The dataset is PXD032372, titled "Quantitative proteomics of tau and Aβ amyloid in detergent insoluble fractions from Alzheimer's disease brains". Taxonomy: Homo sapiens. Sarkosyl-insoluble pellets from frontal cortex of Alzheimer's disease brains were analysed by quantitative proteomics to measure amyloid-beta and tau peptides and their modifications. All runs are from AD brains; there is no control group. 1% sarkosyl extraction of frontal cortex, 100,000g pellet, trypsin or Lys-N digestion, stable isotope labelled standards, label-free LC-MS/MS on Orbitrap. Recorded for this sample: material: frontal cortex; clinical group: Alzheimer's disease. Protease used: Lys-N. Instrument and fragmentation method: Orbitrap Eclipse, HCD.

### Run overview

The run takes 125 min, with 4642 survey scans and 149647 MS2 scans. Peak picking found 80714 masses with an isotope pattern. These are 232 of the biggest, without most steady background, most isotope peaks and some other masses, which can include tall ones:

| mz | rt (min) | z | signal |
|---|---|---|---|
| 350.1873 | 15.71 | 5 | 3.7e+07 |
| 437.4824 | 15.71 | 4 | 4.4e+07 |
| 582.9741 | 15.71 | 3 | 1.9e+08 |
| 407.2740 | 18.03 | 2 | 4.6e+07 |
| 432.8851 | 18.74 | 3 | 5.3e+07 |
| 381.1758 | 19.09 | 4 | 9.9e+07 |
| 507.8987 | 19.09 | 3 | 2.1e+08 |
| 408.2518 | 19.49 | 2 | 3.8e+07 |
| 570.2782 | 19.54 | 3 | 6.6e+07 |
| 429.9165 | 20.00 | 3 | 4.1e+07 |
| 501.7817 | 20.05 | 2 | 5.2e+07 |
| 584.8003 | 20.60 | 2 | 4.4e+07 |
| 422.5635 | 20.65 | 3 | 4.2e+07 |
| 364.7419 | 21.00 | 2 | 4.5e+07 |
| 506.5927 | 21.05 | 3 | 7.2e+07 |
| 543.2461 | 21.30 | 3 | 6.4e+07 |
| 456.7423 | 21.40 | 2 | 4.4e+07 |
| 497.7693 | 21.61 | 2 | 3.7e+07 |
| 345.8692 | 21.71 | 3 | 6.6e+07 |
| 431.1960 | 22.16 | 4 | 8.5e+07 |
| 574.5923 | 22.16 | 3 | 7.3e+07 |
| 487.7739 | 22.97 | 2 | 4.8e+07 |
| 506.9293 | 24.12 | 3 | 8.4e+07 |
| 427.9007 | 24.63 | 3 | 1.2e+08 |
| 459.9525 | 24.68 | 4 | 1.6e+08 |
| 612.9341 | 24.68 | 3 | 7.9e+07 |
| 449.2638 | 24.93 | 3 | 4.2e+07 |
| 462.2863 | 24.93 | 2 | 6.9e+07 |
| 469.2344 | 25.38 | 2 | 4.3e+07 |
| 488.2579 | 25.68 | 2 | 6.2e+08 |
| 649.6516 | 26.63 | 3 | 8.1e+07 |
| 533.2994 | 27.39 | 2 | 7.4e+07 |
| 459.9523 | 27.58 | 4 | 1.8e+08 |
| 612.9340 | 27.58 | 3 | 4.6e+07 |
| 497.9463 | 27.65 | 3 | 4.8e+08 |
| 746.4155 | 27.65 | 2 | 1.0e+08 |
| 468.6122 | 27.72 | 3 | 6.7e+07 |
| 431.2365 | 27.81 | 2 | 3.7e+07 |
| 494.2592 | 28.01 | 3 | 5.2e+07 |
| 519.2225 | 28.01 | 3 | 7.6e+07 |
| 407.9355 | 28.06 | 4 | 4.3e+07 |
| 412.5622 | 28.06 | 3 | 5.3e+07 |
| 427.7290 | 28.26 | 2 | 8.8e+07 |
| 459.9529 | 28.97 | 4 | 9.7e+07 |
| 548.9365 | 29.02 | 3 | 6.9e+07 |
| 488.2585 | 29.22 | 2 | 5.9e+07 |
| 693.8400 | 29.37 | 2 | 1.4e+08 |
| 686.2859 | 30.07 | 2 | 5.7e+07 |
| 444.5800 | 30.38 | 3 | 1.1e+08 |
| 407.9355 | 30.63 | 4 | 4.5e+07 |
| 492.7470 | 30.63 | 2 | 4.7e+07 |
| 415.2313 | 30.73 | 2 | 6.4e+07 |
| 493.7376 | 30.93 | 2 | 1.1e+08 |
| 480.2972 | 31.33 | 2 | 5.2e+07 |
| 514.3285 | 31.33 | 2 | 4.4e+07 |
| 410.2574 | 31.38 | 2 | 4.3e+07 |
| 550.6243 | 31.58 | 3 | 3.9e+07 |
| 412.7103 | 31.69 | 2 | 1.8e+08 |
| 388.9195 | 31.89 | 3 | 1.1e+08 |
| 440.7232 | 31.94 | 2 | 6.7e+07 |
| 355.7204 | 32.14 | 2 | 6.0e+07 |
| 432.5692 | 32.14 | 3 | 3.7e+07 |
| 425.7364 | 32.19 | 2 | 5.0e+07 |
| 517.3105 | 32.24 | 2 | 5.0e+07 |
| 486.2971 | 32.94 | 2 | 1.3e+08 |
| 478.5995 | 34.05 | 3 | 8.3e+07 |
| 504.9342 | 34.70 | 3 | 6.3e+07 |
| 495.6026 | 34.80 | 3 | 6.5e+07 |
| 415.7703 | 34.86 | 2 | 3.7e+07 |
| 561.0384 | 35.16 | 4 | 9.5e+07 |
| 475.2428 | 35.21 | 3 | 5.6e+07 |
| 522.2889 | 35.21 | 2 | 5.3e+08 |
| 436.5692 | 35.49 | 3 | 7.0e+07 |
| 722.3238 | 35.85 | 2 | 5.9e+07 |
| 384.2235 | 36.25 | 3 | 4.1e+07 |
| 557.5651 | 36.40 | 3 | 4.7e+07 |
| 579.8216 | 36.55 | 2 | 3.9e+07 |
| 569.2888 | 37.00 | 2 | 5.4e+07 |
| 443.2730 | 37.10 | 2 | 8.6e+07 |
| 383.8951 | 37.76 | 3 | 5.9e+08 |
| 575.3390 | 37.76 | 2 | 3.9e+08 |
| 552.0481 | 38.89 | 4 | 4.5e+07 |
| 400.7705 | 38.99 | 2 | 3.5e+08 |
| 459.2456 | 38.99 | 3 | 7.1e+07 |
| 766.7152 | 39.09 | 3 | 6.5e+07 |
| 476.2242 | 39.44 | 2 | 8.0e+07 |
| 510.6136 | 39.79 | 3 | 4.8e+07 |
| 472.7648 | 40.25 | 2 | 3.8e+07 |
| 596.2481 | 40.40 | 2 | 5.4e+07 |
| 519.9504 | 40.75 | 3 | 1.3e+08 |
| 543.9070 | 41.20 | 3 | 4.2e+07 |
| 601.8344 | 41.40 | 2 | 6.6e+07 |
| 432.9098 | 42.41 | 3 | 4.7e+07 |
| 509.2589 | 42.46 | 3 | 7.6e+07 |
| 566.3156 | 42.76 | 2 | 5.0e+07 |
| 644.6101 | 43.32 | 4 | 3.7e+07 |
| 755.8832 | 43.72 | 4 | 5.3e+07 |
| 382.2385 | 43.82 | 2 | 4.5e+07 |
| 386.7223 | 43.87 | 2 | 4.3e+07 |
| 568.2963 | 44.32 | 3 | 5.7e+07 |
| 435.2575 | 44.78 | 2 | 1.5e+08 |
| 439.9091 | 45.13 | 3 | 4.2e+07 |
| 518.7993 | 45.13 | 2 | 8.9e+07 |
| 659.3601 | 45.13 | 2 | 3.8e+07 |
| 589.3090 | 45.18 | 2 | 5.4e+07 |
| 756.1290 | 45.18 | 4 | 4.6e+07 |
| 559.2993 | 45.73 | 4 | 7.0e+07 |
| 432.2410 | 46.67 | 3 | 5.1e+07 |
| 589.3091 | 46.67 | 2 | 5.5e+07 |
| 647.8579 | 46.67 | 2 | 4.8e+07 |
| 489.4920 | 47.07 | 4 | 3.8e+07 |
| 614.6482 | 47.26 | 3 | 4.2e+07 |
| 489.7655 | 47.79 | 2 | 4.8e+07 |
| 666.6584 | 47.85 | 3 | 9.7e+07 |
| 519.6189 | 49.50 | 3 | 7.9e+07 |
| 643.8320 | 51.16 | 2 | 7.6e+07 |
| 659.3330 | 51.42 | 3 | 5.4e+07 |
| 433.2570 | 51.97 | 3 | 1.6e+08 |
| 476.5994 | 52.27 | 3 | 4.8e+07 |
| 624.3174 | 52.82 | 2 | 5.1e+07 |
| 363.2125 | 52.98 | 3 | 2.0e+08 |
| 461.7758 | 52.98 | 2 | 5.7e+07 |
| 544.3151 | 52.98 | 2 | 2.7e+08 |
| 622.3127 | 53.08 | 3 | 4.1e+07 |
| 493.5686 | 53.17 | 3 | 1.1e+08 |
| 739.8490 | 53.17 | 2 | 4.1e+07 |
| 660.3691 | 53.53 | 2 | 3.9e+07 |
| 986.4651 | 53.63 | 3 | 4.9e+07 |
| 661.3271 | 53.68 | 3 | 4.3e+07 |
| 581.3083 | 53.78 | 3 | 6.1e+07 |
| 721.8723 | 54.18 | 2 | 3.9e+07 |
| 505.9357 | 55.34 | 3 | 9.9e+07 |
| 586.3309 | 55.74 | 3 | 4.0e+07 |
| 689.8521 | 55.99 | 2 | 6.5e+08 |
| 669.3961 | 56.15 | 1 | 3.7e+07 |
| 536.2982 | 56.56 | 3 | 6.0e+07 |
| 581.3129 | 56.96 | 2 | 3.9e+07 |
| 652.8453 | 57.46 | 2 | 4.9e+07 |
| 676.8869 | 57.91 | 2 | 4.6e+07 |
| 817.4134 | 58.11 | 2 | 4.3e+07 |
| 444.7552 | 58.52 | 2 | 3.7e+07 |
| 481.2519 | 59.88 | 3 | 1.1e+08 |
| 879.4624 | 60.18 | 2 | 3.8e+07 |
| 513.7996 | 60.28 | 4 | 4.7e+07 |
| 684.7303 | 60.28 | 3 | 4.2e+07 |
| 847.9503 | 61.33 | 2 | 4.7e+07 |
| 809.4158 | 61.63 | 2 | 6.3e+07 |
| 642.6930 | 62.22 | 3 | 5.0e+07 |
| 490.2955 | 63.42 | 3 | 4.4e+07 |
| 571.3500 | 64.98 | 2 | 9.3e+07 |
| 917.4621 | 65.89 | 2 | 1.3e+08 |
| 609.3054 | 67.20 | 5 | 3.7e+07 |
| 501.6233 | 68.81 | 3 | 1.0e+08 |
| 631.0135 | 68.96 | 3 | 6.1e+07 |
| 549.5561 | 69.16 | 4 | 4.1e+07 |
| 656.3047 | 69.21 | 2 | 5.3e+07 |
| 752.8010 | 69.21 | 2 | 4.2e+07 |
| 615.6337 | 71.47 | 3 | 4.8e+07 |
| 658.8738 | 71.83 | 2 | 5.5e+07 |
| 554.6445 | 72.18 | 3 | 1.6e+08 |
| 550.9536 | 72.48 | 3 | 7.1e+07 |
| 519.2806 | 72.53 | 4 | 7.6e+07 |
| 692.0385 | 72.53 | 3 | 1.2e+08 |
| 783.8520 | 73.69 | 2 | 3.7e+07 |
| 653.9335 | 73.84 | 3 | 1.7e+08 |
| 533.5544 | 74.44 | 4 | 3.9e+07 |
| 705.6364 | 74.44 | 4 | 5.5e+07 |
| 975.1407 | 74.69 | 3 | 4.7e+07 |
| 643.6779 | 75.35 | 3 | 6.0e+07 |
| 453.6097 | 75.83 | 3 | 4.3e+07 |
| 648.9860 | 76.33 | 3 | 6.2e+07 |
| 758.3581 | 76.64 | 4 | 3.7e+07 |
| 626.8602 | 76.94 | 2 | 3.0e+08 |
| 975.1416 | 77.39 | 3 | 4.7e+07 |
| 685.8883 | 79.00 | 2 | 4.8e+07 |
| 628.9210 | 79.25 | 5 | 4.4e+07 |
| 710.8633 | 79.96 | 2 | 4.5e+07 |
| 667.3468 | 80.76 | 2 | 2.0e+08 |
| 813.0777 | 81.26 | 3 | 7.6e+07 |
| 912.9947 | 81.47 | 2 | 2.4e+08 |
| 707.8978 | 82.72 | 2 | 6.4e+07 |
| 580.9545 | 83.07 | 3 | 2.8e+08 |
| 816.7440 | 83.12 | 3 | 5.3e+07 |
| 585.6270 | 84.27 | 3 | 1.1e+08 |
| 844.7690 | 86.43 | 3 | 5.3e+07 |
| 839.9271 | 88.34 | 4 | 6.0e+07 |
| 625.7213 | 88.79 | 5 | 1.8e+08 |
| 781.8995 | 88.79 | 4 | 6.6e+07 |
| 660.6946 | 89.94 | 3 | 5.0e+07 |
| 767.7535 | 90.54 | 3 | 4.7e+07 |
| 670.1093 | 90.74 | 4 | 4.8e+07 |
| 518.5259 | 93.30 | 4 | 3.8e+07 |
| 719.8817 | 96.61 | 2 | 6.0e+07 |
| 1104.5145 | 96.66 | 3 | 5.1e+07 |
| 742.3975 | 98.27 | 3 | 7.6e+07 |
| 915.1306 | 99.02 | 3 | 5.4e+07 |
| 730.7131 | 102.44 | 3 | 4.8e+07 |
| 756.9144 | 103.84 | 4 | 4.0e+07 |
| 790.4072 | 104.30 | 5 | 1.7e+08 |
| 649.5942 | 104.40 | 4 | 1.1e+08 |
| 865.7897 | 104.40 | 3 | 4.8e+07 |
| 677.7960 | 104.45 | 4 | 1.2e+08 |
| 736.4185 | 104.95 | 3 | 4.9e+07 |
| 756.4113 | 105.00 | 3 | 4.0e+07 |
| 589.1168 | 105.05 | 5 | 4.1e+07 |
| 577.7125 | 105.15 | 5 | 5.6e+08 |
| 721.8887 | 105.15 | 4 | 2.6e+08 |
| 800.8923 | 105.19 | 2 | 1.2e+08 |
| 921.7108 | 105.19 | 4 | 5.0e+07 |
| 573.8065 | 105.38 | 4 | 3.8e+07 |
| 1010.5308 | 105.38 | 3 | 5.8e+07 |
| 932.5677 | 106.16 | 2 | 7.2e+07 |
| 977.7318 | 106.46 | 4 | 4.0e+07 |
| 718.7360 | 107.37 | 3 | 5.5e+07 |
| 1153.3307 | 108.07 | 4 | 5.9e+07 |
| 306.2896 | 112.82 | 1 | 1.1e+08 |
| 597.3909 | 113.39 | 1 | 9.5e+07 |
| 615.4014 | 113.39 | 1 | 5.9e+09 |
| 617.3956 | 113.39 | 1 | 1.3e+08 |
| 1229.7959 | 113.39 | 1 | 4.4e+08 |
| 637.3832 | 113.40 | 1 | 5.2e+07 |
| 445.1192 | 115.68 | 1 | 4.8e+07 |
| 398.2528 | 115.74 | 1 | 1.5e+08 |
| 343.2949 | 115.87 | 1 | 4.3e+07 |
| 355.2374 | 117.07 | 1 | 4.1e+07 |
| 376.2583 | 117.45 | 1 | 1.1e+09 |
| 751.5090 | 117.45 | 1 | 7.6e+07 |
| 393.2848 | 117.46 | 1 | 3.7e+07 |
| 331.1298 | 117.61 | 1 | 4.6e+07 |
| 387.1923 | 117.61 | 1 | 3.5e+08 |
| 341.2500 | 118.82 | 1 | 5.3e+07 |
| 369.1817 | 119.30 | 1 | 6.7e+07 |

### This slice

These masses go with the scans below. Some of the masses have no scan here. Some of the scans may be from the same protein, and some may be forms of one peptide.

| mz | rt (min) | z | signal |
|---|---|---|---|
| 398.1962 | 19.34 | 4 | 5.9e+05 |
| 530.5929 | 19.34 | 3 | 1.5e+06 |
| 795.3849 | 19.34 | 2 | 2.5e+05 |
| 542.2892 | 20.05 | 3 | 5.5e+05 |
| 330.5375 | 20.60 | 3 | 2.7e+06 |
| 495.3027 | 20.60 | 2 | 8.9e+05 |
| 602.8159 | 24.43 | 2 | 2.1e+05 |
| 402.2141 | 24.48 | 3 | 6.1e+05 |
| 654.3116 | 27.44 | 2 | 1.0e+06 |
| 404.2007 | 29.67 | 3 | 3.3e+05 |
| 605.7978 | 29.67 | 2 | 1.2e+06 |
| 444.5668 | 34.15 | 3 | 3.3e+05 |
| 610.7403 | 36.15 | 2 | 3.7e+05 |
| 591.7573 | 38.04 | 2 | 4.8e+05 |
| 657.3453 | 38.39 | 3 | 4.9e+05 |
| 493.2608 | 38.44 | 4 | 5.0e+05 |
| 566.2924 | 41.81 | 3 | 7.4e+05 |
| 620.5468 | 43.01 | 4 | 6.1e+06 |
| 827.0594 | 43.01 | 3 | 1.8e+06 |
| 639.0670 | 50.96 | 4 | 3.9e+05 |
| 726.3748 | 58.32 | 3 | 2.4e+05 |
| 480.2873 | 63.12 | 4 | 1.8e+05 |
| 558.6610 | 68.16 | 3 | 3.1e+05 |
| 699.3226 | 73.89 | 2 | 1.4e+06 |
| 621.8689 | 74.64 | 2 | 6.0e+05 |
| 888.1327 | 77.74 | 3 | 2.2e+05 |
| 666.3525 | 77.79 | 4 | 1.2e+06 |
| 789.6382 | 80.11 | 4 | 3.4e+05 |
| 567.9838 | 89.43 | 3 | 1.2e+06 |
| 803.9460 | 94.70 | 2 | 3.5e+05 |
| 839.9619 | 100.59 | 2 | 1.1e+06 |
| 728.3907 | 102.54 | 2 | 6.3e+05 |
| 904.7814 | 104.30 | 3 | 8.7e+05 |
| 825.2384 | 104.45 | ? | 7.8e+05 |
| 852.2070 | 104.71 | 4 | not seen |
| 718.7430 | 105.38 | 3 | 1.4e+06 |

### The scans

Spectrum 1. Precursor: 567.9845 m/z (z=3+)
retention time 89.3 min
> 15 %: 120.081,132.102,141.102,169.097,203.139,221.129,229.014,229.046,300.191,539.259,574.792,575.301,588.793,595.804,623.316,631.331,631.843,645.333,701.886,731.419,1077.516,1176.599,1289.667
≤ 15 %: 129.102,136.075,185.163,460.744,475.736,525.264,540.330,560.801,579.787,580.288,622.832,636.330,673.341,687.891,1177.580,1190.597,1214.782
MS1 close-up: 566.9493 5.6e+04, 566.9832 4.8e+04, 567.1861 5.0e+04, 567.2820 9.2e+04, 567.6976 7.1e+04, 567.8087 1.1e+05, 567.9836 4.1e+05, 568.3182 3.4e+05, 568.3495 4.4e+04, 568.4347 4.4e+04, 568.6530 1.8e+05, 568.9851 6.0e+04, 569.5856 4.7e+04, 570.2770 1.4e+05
Peak labels: 132.102 = y1, 203.139 = y2, 300.191 = y3, 731.419 = b6, 1077.516 = b9, 539.259 = b9(2+), 1176.599 = b10, 588.793 = b10(2+), 1289.667 = b11, 645.333 = b11(2+), 701.886 = b12(2+), 579.787 = b10-H2O(2+), 580.288 = b10-NH3(2+), 636.330 = b11-H2O(2+), 141.102 = int. PA-CO, 169.097 = int. PA, 120.081 = immonium F
Best match: KRFGLEGC[Carbamidomethyl]EVLIPAL
Conf.: 0.99

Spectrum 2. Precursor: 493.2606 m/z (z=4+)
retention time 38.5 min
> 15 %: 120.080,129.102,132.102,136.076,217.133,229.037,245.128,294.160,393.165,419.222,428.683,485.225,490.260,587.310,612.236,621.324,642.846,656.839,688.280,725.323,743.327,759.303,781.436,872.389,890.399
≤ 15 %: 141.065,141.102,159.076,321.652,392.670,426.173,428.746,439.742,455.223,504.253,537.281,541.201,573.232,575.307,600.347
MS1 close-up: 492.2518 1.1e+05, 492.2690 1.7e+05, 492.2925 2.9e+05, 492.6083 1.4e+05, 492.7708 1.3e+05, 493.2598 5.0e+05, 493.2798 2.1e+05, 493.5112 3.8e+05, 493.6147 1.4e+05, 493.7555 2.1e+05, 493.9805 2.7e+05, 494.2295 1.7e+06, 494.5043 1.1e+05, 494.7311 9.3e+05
Peak labels: 419.222 = y4, 490.260 = y5, 587.310 = y6, 294.160 = y6(2+), 537.281 = b9(2+), 621.324 = b11(2+), 656.839 = b12(2+), 129.102 = y1-H2O, 136.076 = immonium Y
Best match: KPVWYAGRDPAAAPATGNK
Conf.: 0.90

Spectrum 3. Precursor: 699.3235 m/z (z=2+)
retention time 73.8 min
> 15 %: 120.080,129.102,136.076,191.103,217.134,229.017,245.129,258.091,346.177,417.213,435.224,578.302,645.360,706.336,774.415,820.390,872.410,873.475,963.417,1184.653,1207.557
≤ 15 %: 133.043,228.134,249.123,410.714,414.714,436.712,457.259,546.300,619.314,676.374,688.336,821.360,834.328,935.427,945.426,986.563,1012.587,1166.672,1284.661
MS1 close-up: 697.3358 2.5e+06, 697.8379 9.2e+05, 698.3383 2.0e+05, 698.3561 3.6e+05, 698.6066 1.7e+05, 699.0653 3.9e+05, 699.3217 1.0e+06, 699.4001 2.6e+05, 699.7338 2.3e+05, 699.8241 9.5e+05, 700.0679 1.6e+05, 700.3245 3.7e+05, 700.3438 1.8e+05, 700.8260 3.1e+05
Peak labels: 191.103 = y2, 435.224 = y4, 619.314 = b5, 706.336 = b6, 963.417 = b8, 1207.557 = b10, 417.213 = y4-H2O, 688.336 = b6-H2O, 945.426 = b8-H2O, 935.427 = a8, 346.177 = int. PFT, 120.080 = immonium F, 133.043 = immonium C(cam)
Best match: KIFDDSPC[Carbamidomethyl]PFTA
Conf.: 0.90

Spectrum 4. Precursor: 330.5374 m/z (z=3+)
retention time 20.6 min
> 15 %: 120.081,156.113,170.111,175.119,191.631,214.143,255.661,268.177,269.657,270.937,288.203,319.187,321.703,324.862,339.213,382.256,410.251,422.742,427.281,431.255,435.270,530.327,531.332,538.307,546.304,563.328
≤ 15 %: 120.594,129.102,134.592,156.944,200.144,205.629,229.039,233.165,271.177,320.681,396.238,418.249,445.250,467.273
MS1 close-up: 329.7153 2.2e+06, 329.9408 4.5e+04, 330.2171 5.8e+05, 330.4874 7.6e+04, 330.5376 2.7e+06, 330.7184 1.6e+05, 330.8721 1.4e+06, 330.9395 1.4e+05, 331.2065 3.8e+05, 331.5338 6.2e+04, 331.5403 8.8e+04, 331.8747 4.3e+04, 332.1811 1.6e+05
Peak labels: 175.119 = y1, 288.203 = y2, 435.270 = y3, 563.328 = y4, 431.255 = y7(2+), 427.281 = b4, 214.143 = b4(2+), 271.177 = y2-NH3, 546.304 = y4-NH3, 422.742 = y7-NH3(2+), 268.177 = b2-NH3, 134.592 = b2-NH3(2+), 339.213 = b3-NH3, 170.111 = b3-NH3(2+), 410.251 = b4-NH3, 205.629 = b4-NH3(2+), 538.307 = b5-NH3, 269.657 = b5-NH3(2+), 324.862 = precursor-NH3(3+), 120.081 = immonium F
Best match: KRAAQFLR
Conf.: 0.99

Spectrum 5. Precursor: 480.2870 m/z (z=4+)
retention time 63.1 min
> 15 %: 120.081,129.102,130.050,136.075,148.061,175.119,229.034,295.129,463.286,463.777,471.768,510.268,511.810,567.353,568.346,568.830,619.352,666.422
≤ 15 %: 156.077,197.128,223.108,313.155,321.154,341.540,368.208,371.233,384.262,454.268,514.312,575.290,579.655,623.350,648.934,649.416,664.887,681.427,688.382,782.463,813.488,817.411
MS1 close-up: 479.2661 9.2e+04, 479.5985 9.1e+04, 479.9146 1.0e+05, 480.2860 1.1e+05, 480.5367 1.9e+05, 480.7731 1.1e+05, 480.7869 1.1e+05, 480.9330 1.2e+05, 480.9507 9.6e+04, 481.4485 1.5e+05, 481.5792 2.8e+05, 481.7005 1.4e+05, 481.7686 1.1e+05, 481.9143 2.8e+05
Peak labels: 175.119 = y1, 371.233 = y6(2+), 463.286 = y8(2+), 511.810 = y9(2+), 341.540 = y9(3+), 568.830 = y10(2+), 619.352 = y11(2+), 384.262 = b4, 568.346 = b6, 681.427 = b7, 782.463 = b8
Best match: KAALPSLTNPPSLSPIRR
Conf.: 0.90

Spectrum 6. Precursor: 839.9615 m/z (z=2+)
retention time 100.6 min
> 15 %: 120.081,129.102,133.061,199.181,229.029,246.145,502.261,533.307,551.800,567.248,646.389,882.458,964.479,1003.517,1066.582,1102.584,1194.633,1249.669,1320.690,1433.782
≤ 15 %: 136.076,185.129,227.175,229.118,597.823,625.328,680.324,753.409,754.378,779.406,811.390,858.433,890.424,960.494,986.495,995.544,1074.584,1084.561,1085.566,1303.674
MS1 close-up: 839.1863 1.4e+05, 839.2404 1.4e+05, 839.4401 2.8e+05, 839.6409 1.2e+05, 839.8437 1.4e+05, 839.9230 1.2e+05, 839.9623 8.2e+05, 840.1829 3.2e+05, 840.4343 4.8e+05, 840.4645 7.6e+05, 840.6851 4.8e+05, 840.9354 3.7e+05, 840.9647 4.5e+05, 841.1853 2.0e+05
Peak labels: 133.061 = y1, 246.145 = y2, 533.307 = b4, 646.389 = b5, 1003.517 = b8, 502.261 = b8(2+), 1102.584 = b9, 551.800 = b9(2+), 1249.669 = b10, 625.328 = b10(2+), 1320.690 = b11, 1433.782 = b12, 229.118 = y2-NH3, 986.495 = b8-NH3, 1084.561 = b9-H2O, 1085.566 = b9-NH3, 1303.674 = b11-NH3, 1074.584 = a9, 185.129 = int. AI, 199.181 = int. IL-CO, 227.175 = int. IL, 120.081 = immonium F, 136.076 = immonium Y
Best match: KYQILNNEVFAILN
Conf.: 0.99

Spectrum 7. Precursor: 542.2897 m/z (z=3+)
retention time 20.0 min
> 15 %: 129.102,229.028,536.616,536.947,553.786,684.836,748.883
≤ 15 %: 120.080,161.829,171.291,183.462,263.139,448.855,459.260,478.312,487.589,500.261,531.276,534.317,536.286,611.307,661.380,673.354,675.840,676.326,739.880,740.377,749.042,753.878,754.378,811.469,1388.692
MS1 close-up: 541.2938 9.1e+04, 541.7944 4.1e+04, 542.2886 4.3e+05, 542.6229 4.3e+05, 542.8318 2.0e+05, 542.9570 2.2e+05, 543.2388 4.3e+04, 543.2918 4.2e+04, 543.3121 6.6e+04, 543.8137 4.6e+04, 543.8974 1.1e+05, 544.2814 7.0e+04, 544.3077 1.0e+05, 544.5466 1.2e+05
Peak labels: 263.139 = y2, 661.380 = y5, 553.786 = y9(2+), 611.307 = y10(2+), 684.836 = y11(2+), 748.883 = y12(2+), 129.102 = b2(2+), 739.880 = y12-H2O(2+), 740.377 = y12-NH3(2+), 676.326 = b6-NH3, 673.354 = b11-NH3(2+), 536.286 = precursor-H2O(3+), 536.616 = precursor-NH3(3+), 120.080 = immonium F, 536.947 = precursor-NH3(3+) M+1
Best match: KKFDSSRDRNKPF
Conf.: 0.99

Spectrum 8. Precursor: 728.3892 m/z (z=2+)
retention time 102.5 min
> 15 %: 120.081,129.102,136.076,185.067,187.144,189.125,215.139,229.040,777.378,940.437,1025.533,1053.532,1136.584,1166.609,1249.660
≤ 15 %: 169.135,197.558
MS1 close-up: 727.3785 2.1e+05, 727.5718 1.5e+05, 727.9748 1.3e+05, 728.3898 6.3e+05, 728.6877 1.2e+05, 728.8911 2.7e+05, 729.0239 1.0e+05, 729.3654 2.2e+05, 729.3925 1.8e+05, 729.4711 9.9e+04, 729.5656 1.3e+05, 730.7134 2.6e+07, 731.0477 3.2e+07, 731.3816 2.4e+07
Peak labels: 189.125 = y2, 777.378 = b7, 940.437 = b8, 1053.532 = b9, 1166.609 = b10, 1249.660 = b11-H2O, 1025.533 = a9, 187.144 = int. IT-CO, 215.139 = int. IT, 120.081 = immonium F, 136.076 = immonium Y
Best match: KDFVSEAYLITLG
Conf.: 0.45
Alternative assignments: KDFVSEAYLLTLG 0.45
The I/L forms fit the peaks equally well.

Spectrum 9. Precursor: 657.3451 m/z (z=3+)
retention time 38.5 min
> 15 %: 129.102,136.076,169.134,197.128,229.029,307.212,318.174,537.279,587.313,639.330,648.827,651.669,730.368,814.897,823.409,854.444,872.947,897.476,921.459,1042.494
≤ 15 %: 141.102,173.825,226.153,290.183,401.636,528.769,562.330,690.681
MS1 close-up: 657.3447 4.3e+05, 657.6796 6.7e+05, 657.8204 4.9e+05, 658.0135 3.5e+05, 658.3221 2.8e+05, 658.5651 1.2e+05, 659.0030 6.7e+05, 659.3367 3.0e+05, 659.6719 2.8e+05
Peak labels: 318.174 = y3, 587.313 = y6, 897.476 = y10, 648.827 = y14(2+), 730.368 = y15(2+), 823.409 = y16(2+), 872.947 = y17(2+), 921.459 = y18(2+), 226.153 = b2, 537.279 = b9(2+), 129.102 = y1-H2O, 814.897 = y16-NH3(2+), 307.212 = b3-H2O, 528.769 = b9-NH3(2+), 651.669 = precursor-NH3(3+), 169.134 = int. PV-CO, 197.128 = int. PV, 136.076 = immonium Y
Best match: KPVWYAGRDPAAAPATGNK
Conf.: 0.90

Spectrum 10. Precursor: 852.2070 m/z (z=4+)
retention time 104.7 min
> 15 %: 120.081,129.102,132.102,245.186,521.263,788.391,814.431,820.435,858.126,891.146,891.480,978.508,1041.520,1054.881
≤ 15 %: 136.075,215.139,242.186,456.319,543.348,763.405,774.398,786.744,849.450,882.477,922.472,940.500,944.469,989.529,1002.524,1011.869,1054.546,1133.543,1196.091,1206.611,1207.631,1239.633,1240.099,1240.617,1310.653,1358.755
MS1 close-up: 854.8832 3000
Peak labels: 132.102 = y1, 245.186 = y2, 242.186 = b2, 456.319 = b4, 543.348 = b5, 989.529 = b9, 788.391 = b15(2+), 978.508 = b19(2+), 786.744 = b23(3+), 820.435 = b24(3+), 858.126 = b25(3+), 891.146 = b26(3+), 1054.546 = b30(3+), 215.139 = int. LT, 120.081 = immonium F, 136.075 = immonium Y, 891.480 = b26(3+) M+1, 1054.881 = b30(3+) M+1
Best match: KLTISPDYAYGATGHPGIIPPHATLVFDVELL
Conf.: 0.90

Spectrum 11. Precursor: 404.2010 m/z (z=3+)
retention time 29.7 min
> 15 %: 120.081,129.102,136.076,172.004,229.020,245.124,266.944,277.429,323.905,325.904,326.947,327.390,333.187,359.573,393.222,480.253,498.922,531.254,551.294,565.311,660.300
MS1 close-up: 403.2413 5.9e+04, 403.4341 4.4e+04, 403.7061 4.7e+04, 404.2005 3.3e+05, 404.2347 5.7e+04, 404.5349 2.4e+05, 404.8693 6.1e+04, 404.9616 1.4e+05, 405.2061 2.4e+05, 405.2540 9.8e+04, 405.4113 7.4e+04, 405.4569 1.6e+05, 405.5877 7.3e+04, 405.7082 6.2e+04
Peak labels: 333.187 = y3, 480.253 = y4, 551.294 = y5, 531.254 = b4, 660.300 = b5, 245.124 = y2-NH3, 120.081 = immonium F
Best match: KIC[Carbamidomethyl]EEAFARS
Conf.: 0.90

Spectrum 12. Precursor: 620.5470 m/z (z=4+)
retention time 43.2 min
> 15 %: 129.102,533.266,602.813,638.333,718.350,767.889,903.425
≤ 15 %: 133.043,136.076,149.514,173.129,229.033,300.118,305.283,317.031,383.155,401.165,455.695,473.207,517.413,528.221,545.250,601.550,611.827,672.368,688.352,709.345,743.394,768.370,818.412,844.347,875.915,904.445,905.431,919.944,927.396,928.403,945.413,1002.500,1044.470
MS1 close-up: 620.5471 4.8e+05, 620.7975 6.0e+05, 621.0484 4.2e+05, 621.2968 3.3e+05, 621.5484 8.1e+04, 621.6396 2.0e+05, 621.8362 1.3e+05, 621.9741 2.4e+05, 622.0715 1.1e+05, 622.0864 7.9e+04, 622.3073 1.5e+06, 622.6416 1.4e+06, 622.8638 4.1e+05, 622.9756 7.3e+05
Peak labels: 533.266 = y5, 602.813 = y11(2+), 638.333 = y12(2+), 718.350 = y13(2+), 767.889 = y14(2+), 818.412 = y15(2+), 875.915 = y16(2+), 545.250 = b4, 844.347 = b7, 945.413 = b8, 473.207 = b8(2+), 1044.470 = b9, 709.345 = y13-H2O(2+), 528.221 = b4-NH3, 927.396 = b8-H2O, 300.118 = int. PSD, 401.165 = int. PSDT, 133.043 = immonium C(cam), 928.403 = b8-H2O M+1
Best match: KQC[Carbamidomethyl]QPSDTVC[Carbamidomethyl]ASVRITDPSSSR
Conf.: 0.90

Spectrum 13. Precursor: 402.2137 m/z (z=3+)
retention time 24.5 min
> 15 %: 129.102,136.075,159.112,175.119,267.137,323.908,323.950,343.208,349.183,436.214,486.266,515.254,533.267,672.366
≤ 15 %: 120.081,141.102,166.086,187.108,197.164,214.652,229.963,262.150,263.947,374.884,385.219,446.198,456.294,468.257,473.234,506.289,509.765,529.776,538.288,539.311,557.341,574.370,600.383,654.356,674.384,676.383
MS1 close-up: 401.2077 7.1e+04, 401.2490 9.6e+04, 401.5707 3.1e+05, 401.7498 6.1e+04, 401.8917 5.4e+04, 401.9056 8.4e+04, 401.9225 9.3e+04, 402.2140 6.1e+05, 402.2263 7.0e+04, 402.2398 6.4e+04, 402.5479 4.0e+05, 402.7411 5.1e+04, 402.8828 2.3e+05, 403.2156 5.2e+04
Peak labels: 175.119 = y1, 262.150 = y2, 349.183 = y3, 436.214 = y4, 533.267 = y5, 267.137 = y5(2+), 509.765 = y9(2+), 187.108 = b2, 343.208 = b3, 456.294 = b4, 557.341 = b5, 672.366 = b6, 515.254 = y5-H2O, 654.356 = b6-H2O, 159.112 = a2, 486.266 = int. RITD
Best match: SVRITDPSSSR
Conf.: 0.99

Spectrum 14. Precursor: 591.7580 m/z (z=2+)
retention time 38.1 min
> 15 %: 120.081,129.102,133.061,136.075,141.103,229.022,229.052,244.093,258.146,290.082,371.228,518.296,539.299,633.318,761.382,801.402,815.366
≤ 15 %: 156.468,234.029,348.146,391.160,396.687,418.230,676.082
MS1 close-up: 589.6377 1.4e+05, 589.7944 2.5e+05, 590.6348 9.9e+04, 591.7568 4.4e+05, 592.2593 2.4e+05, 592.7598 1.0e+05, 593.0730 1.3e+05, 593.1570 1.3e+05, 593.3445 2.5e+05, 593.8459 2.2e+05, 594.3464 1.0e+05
Peak labels: 133.061 = y1, 258.146 = b2, 371.228 = b3, 518.296 = b4, 633.318 = b5, 761.382 = b6, 244.093 = y2-H2O, 391.160 = int. FDQ, 120.081 = immonium F
Best match: KELFDQC[Carbamidomethyl]EN
Conf.: 0.99

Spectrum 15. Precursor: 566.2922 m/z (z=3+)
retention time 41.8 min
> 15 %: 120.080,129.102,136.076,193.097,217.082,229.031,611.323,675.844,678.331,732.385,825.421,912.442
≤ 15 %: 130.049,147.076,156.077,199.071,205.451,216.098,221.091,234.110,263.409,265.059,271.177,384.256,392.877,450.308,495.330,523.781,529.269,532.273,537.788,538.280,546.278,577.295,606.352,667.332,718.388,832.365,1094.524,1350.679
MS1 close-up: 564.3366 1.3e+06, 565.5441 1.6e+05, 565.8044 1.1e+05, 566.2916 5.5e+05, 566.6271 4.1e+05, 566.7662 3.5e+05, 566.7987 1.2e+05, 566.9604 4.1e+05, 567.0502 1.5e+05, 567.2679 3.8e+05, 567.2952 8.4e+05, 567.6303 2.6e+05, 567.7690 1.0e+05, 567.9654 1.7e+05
Peak labels: 234.110 = y2, 537.788 = b8(2+), 611.323 = b9(2+), 1350.679 = b10, 675.844 = b10(2+), 732.385 = b11(2+), 216.098 = y2-H2O, 217.082 = y2-NH3, 120.080 = b2-H2O(2+), 667.332 = b10-NH3(2+)
Best match: KQKEERQFFEIQS
Conf.: 0.90

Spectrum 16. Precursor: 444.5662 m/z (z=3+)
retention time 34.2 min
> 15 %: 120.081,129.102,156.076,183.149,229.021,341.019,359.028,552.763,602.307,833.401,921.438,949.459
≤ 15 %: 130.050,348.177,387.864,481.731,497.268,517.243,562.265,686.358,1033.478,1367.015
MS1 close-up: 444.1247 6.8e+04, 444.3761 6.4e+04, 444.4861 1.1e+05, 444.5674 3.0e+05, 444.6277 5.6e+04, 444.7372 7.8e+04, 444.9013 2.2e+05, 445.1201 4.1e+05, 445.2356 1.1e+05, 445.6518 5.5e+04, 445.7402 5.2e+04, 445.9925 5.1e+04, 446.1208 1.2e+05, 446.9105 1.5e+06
Peak labels: 156.076 = y1, 833.401 = y6, 481.731 = y7(2+), 1033.478 = y8, 517.243 = y8(2+), 552.763 = y9(2+), 602.307 = y10(2+), 120.081 = immonium F
Best match: KVAAEWRSTFH
Conf.: 0.99

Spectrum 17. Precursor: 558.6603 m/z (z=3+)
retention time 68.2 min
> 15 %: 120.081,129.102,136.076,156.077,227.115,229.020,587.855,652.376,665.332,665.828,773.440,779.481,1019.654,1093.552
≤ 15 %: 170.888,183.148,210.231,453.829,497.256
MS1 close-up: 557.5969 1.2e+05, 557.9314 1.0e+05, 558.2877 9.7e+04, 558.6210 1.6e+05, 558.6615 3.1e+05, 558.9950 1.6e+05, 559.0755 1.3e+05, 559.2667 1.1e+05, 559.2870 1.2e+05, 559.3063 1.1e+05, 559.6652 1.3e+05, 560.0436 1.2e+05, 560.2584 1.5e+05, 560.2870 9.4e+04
Peak labels: 156.077 = y1, 227.115 = y2, 779.481 = y7, 587.855 = y11(2+), 652.376 = y12(2+), 773.440 = y14(2+)
Best match: KELEGPQIAVRLLAH
Conf.: 0.90

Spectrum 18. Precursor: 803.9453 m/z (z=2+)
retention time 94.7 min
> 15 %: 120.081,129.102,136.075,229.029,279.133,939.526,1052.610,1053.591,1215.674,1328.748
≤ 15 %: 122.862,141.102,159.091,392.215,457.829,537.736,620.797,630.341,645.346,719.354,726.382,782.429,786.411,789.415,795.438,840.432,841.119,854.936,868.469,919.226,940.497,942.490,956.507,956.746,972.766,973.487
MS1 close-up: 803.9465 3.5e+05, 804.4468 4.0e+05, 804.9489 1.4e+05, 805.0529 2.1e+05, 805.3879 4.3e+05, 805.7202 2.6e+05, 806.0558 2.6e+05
Peak labels: 279.133 = y2, 392.215 = y3, 939.526 = b10, 1052.610 = b11, 1215.674 = b12, 1328.748 = b13, 795.438 = precursor-NH3(2+), 136.075 = immonium Y
Best match: KGPLASQISGLYLPY
Conf.: 0.90

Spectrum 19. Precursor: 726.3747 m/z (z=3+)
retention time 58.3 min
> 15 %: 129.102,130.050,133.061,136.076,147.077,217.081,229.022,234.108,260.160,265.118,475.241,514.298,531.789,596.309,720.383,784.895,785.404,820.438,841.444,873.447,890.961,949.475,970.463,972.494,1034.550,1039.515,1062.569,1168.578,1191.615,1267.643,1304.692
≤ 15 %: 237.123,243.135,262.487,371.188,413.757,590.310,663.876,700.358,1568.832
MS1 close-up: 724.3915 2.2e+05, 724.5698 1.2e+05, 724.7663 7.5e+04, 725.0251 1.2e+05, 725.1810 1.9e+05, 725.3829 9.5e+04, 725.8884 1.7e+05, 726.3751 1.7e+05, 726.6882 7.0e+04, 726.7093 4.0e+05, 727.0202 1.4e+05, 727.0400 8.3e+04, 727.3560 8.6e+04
Peak labels: 133.061 = y1, 234.108 = y2, 514.298 = b5, 720.383 = b13(2+), 784.895 = b14(2+), 841.444 = b15(2+), 890.961 = b16(2+), 972.494 = b17(2+), 217.081 = y2-NH3, 136.076 = immonium Y
Best match: KNSAIPSELNEKQELVYTN
Conf.: 0.90

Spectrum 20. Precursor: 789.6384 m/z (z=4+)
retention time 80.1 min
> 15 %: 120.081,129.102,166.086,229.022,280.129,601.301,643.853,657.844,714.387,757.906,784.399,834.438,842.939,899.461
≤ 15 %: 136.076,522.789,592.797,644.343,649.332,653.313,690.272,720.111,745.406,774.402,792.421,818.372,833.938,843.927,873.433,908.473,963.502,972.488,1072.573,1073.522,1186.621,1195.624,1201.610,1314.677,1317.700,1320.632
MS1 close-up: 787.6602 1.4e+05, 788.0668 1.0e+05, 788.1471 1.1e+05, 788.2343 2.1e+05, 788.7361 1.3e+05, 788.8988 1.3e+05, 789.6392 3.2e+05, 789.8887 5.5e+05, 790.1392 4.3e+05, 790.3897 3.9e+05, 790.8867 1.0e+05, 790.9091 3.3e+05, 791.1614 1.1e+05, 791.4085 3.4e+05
Peak labels: 166.086 = y1, 280.129 = y2, 1072.573 = b9, 1201.610 = b10, 601.301 = b10(2+), 1314.677 = b11, 657.844 = b11(2+), 714.387 = b12(2+), 757.906 = b13(2+), 908.473 = b16(2+), 592.797 = b10-NH3(2+), 649.332 = b11-NH3(2+), 792.421 = b14-H2O(2+), 842.939 = b15-H2O(2+), 1186.621 = b21-NH3(2+), 690.272 = int. PYNAED, 120.081 = immonium F, 136.076 = immonium Y
Best match: KLC[Carbamidomethyl]ARENSIEILSSTIKPYNAEDNENF
Conf.: 0.90

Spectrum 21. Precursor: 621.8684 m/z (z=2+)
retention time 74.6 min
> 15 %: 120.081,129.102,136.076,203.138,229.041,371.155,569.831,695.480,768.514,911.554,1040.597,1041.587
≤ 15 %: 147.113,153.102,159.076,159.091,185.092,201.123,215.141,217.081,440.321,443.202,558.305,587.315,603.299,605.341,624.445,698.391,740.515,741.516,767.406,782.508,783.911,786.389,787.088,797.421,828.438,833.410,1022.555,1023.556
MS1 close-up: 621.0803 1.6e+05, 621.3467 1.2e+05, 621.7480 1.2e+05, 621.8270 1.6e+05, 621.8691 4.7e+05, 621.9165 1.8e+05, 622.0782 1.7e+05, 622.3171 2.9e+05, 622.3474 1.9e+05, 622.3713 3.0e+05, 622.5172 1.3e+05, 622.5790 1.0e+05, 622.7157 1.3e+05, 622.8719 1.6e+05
Peak labels: 203.138 = y2, 440.321 = b4, 624.445 = b6, 695.480 = b7, 782.508 = b8, 911.554 = b9, 1040.597 = b10
Best match: KVLVALASEELA
Conf.: 0.99

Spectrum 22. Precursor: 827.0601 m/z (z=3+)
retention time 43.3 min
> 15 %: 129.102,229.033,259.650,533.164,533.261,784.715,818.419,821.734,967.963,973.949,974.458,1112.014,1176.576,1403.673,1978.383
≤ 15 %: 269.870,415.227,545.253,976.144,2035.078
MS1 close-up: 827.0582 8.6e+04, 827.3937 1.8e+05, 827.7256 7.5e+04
The same neutral mass as scan 12, in a different charge state and at about the same time. Shared peaks include scan 12's b4, y5 and y15(2+).
Peak labels: 533.261 = y5, 818.419 = y15(2+), 967.963 = y18(2+), 1112.014 = y20(2+), 545.253 = b4, 973.949 = b17(2+), 974.458 = b17(2+) M+1
Best match: KQC[Carbamidomethyl]QPSDTVC[Carbamidomethyl]ASVRITDPSSSR
Conf.: 0.60
Alternative assignments: other 0.40

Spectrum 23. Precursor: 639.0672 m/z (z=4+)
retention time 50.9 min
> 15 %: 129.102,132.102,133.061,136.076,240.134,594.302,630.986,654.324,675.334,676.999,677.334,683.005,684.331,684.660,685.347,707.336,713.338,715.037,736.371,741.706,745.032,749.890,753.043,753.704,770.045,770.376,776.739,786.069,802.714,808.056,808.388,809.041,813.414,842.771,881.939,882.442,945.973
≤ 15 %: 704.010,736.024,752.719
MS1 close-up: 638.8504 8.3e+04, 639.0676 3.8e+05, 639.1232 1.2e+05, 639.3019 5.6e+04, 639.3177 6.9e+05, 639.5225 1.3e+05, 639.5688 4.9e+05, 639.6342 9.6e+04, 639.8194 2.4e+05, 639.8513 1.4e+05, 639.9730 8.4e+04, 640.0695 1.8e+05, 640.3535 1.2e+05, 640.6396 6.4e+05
Peak labels: 132.102 = y1, 813.414 = b13(2+), 881.939 = b14(2+), 945.973 = b15(2+), 630.986 = b15(3+), 684.331 = b16(3+), 713.338 = b17(3+), 770.045 = b19(3+), 808.056 = b20(3+), 684.660 = b16(3+) M+1, 770.376 = b19(3+) M+1, 882.442 = b14(2+) M+1
Best match: KRQDLEVEVRDEQHQC[Carbamidomethyl]SLGNL
Conf.: 0.90

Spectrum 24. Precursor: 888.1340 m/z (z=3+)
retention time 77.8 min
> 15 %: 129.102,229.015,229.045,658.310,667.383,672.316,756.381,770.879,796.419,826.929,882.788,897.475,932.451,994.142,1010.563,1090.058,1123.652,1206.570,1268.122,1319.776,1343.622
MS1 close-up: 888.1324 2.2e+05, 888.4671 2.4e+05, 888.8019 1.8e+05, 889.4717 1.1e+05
Peak labels: 667.383 = y6, 796.419 = y7, 897.475 = y8, 1010.563 = y9, 1123.652 = y10, 1319.776 = y12, 1206.570 = b10, 1343.622 = b11, 672.316 = b11(2+), 826.929 = b14(2+)
Best match: KDQLQTFSEEHPVLLTEAPLNPR
Conf.: 0.90

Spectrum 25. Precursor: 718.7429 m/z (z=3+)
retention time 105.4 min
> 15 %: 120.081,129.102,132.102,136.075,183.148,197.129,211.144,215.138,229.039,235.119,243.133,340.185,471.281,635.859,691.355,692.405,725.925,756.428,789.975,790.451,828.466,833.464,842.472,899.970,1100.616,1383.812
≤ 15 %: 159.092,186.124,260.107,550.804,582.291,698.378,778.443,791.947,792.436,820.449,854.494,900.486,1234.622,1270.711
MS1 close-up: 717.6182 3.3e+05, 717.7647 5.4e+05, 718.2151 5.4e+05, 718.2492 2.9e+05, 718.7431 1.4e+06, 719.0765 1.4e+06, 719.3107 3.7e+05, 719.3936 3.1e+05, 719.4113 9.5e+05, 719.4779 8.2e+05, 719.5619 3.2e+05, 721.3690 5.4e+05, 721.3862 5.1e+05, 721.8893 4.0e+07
Peak labels: 132.102 = y1, 471.281 = y4, 1100.616 = b10, 550.804 = b10(2+), 1270.711 = b12, 635.859 = b12(2+), 1383.812 = b13, 692.405 = b13(2+), 756.428 = b14(2+), 791.947 = b15(2+), 842.472 = b16(2+), 243.133 = y2-H2O, 899.970 = y17-NH3(2+), 833.464 = b16-H2O(2+), 340.185 = int. PLE
Best match: KLPHLPGLEDLGIQATPLEL
Conf.: 0.90

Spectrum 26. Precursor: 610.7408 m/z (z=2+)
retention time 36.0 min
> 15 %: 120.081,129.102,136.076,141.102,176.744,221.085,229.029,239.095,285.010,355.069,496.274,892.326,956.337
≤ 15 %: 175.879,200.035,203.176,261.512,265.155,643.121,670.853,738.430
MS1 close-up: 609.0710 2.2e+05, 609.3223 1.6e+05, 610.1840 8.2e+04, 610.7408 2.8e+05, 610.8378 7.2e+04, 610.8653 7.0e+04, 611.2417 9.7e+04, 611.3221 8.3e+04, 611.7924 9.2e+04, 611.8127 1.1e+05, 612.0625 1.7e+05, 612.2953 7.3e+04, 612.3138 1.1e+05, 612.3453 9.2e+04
Peak labels: 265.155 = y2, 956.337 = b8, 892.326 = b8-CH4SO, 120.081 = immonium F
Best match: KM[Oxidation]C[Carbamidomethyl]ASSC[Carbamidomethyl]DFV
Conf.: 0.60
Alternative assignments: other 0.40

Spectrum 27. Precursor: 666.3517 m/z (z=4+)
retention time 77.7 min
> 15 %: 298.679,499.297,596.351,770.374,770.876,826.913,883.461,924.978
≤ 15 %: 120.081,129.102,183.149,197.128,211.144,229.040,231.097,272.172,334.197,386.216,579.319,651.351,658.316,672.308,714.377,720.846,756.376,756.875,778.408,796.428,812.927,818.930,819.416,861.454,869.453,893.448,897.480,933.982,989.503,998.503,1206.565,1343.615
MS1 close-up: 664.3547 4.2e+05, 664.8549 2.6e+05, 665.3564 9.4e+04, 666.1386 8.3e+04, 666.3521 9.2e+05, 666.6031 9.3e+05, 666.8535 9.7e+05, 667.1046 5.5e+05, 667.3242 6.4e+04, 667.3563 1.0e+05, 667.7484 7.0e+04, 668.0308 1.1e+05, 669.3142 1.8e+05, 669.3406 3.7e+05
The same neutral mass as scan 24, in a different charge state and at about the same time. Recurring here: that scan's b10, b11, b11(2+), b14(2+), y7 and y8.
Peak labels: 272.172 = y2, 386.216 = y3, 499.297 = y4, 596.351 = y5, 298.679 = y5(2+), 334.197 = y6(2+), 796.428 = y7, 897.480 = y8, 714.377 = b6, 861.454 = b7, 1206.565 = b10, 1343.615 = b11, 672.308 = b11(2+), 720.846 = b12(2+), 770.374 = b13(2+), 826.913 = b14(2+), 883.461 = b15(2+), 933.982 = b16(2+), 998.503 = b17(2+), 579.319 = y5-NH3, 778.408 = y7-H2O, 924.978 = b16-H2O(2+), 989.503 = b17-H2O(2+), 183.149 = int. PL-CO, 197.128 = int. PV, 211.144 = int. PL, 231.097 = int. TE, 120.081 = immonium F, 770.876 = b13(2+) M+1
Best match: KDQLQTFSEEHPVLLTEAPLNPR
Conf.: 0.99

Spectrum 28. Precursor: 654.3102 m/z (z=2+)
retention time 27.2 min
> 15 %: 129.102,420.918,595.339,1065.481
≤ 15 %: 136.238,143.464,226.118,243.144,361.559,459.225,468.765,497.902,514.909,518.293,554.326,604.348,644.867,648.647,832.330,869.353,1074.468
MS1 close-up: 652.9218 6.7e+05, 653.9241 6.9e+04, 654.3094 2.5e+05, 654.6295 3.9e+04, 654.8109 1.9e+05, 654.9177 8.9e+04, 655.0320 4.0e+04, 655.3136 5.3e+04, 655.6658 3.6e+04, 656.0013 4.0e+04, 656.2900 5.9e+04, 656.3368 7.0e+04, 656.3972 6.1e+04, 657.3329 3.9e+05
Peak labels: 869.353 = y7, 1065.481 = y9, 243.144 = b2, 1074.468 = b9, 226.118 = b2-NH3, 459.225 = int. PVFD
Best match: KNPVFDDEEKS
Conf.: 0.90

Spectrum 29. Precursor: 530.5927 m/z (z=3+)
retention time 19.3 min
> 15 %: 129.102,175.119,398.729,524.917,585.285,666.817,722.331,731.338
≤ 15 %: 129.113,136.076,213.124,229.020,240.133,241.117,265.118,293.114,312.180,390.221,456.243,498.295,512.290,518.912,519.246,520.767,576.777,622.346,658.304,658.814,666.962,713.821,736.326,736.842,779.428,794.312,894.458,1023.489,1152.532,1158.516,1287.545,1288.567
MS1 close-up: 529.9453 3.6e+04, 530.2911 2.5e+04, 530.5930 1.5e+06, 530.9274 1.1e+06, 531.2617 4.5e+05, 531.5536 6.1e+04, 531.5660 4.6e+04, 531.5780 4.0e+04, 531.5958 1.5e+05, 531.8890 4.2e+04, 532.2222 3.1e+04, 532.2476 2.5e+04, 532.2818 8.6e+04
Peak labels: 175.119 = y1, 312.180 = y2, 512.290 = y4, 398.729 = y7(2+), 456.243 = y8(2+), 520.767 = y9(2+), 585.285 = y10(2+), 666.817 = y11(2+), 731.338 = y12(2+), 794.312 = b6, 779.428 = y7-NH3, 390.221 = y7-NH3(2+), 894.458 = y8-NH3, 1023.489 = y9-NH3, 1152.532 = y10-NH3, 576.777 = y10-NH3(2+), 658.304 = y11-NH3(2+), 722.331 = y12-H2O(2+), 240.133 = b2-H2O, 241.117 = b2-NH3, 524.917 = precursor-NH3(3+), 265.118 = int. EY-CO, 293.114 = int. EY, 129.113 = immonium R, 136.076 = immonium Y
Best match: KEYEEDGARSIHR
Conf.: 0.85
Alternative assignments: KEYEEDGSRAIHR 0.15
Another sequence also explains some of the peaks.

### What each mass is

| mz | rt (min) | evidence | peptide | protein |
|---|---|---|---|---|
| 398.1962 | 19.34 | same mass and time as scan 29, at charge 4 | KEYEEDGARSIHR | ACTR1A |
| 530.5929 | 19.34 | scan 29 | KEYEEDGARSIHR | ACTR1A |
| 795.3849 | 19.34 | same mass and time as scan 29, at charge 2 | KEYEEDGARSIHR | ACTR1A |
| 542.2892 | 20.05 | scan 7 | KKFDSSRDRNKPF | FKBP1A (or a close relative) |
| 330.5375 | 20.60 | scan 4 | KRAAQFLR | CYFIP2 (or a close relative) |
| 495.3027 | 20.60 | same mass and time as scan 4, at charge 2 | KRAAQFLR | CYFIP2 (or a close relative) |
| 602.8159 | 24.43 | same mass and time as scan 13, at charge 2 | SVRITDPSSSR | LY6H |
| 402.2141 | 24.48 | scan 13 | SVRITDPSSSR | LY6H |
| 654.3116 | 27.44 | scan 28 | KNPVFDDEEKS | GGA3 |
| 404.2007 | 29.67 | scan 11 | KIC[Carbamidomethyl]EEAFARS | OGDH |
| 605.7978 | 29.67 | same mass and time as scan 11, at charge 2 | KIC[Carbamidomethyl]EEAFARS | OGDH |
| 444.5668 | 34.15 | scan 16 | KVAAEWRSTFH | OGDH |
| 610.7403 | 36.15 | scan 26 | KM[Oxidation]C[Carbamidomethyl]ASSC[Carbamidomethyl]DFV (uncertain) | LY6H, if the peptide is right |
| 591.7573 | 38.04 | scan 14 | KELFDQC[Carbamidomethyl]EN | GGA3 |
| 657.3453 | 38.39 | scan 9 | KPVWYAGRDPAAAPATGNK | OGDH |
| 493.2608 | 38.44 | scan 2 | KPVWYAGRDPAAAPATGNK | OGDH |
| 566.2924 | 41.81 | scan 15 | KQKEERQFFEIQS | OPTN |
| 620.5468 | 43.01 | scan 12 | KQC[Carbamidomethyl]QPSDTVC[Carbamidomethyl]ASVRITDPSSSR | LY6H |
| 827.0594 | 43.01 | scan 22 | KQC[Carbamidomethyl]QPSDTVC[Carbamidomethyl]ASVRITDPSSSR (uncertain) | LY6H, if the peptide is right |
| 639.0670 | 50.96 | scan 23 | KRQDLEVEVRDEQHQC[Carbamidomethyl]SLGNL | ESYT2 |
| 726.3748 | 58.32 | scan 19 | KNSAIPSELNEKQELVYTN | OPTN |
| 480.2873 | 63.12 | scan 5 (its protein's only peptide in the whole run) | KAALPSLTNPPSLSPIRR | HTT (rests on one peptide) |
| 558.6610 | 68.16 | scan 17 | KELEGPQIAVRLLAH | GGA3 |
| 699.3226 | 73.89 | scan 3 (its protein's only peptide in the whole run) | KIFDDSPC[Carbamidomethyl]PFTA | SLC44A2 (rests on one peptide) |
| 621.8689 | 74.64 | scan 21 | KVLVALASEELA | ESYT2 |
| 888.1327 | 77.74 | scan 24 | KDQLQTFSEEHPVLLTEAPLNPR | ACTR1A |
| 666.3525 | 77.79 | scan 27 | KDQLQTFSEEHPVLLTEAPLNPR | ACTR1A |
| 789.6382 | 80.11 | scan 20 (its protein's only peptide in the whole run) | KLC[Carbamidomethyl]ARENSIEILSSTIKPYNAEDNENF | CZIB (rests on one peptide) |
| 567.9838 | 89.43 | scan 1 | KRFGLEGC[Carbamidomethyl]EVLIPAL | OGDH |
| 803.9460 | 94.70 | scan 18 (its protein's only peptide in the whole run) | KGPLASQISGLYLPY | NT5E (rests on one peptide) |
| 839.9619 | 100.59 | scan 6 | KYQILNNEVFAILN | CYFIP2 |
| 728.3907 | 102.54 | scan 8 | KDFVSEAYLITLG (I or L uncertain) | CYFIP2 (or a close relative) |
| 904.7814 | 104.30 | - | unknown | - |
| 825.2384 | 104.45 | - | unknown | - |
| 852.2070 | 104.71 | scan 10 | KLTISPDYAYGATGHPGIIPPHATLVFDVELL | FKBP1A (or a close relative) |
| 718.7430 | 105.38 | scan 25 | KLPHLPGLEDLGIQATPLEL | NDUFA9 |

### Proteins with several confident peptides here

- Scans 1, 2, 9, 11 and 16: 4 peptides of 2-oxoglutarate dehydrogenase complex component E1 (OGDH, Q02218). These scans cover residues 276-290, 488-498, 564-573 and 981-999 of its 1023 residues.
- Scans 4, 6 and 8: 3 peptides of Cytoplasmic FMR1-interacting protein 2 (CYFIP2, Q96F07). These scans cover residues 150-162, 189-196 and 1234-1247 of its 1278 residues. 2 of the peptides could also come from a close relative.
- Scans 7 and 10: 2 peptides of Peptidyl-prolyl cis-trans isomerase FKBP1A (FKBP1A, P62942). These scans cover residues 35-47 and 74-105 of its 108 residues. Each could also come from a close relative.
- Scans 12 and 13: 2 peptides of Lymphocyte antigen 6H (LY6H, O94772). These scans cover residues 43-64 of its 140 residues. Scans 22 and 26 may belong here too.
- Scans 14, 17 and 28: 3 peptides of ADP-ribosylation factor-binding protein GGA3 (GGA3, Q9NZ52). These scans cover residues 38-52, 165-175 and 249-257 of its 723 residues.
- Scans 15 and 19: 2 peptides of Optineurin (OPTN, Q96CV9). These scans cover residues 78-90 and 340-358 of its 577 residues.
- Scans 21 and 23: 2 peptides of Extended synaptotagmin-2 (ESYT2, A0FGR8). These scans cover residues 596-616 and 890-901 of its 921 residues.
- Scans 24, 27 and 29: 2 peptides of Alpha-centractin (ACTR1A, P61163). These scans cover residues 96-118 and 361-373 of its 376 residues.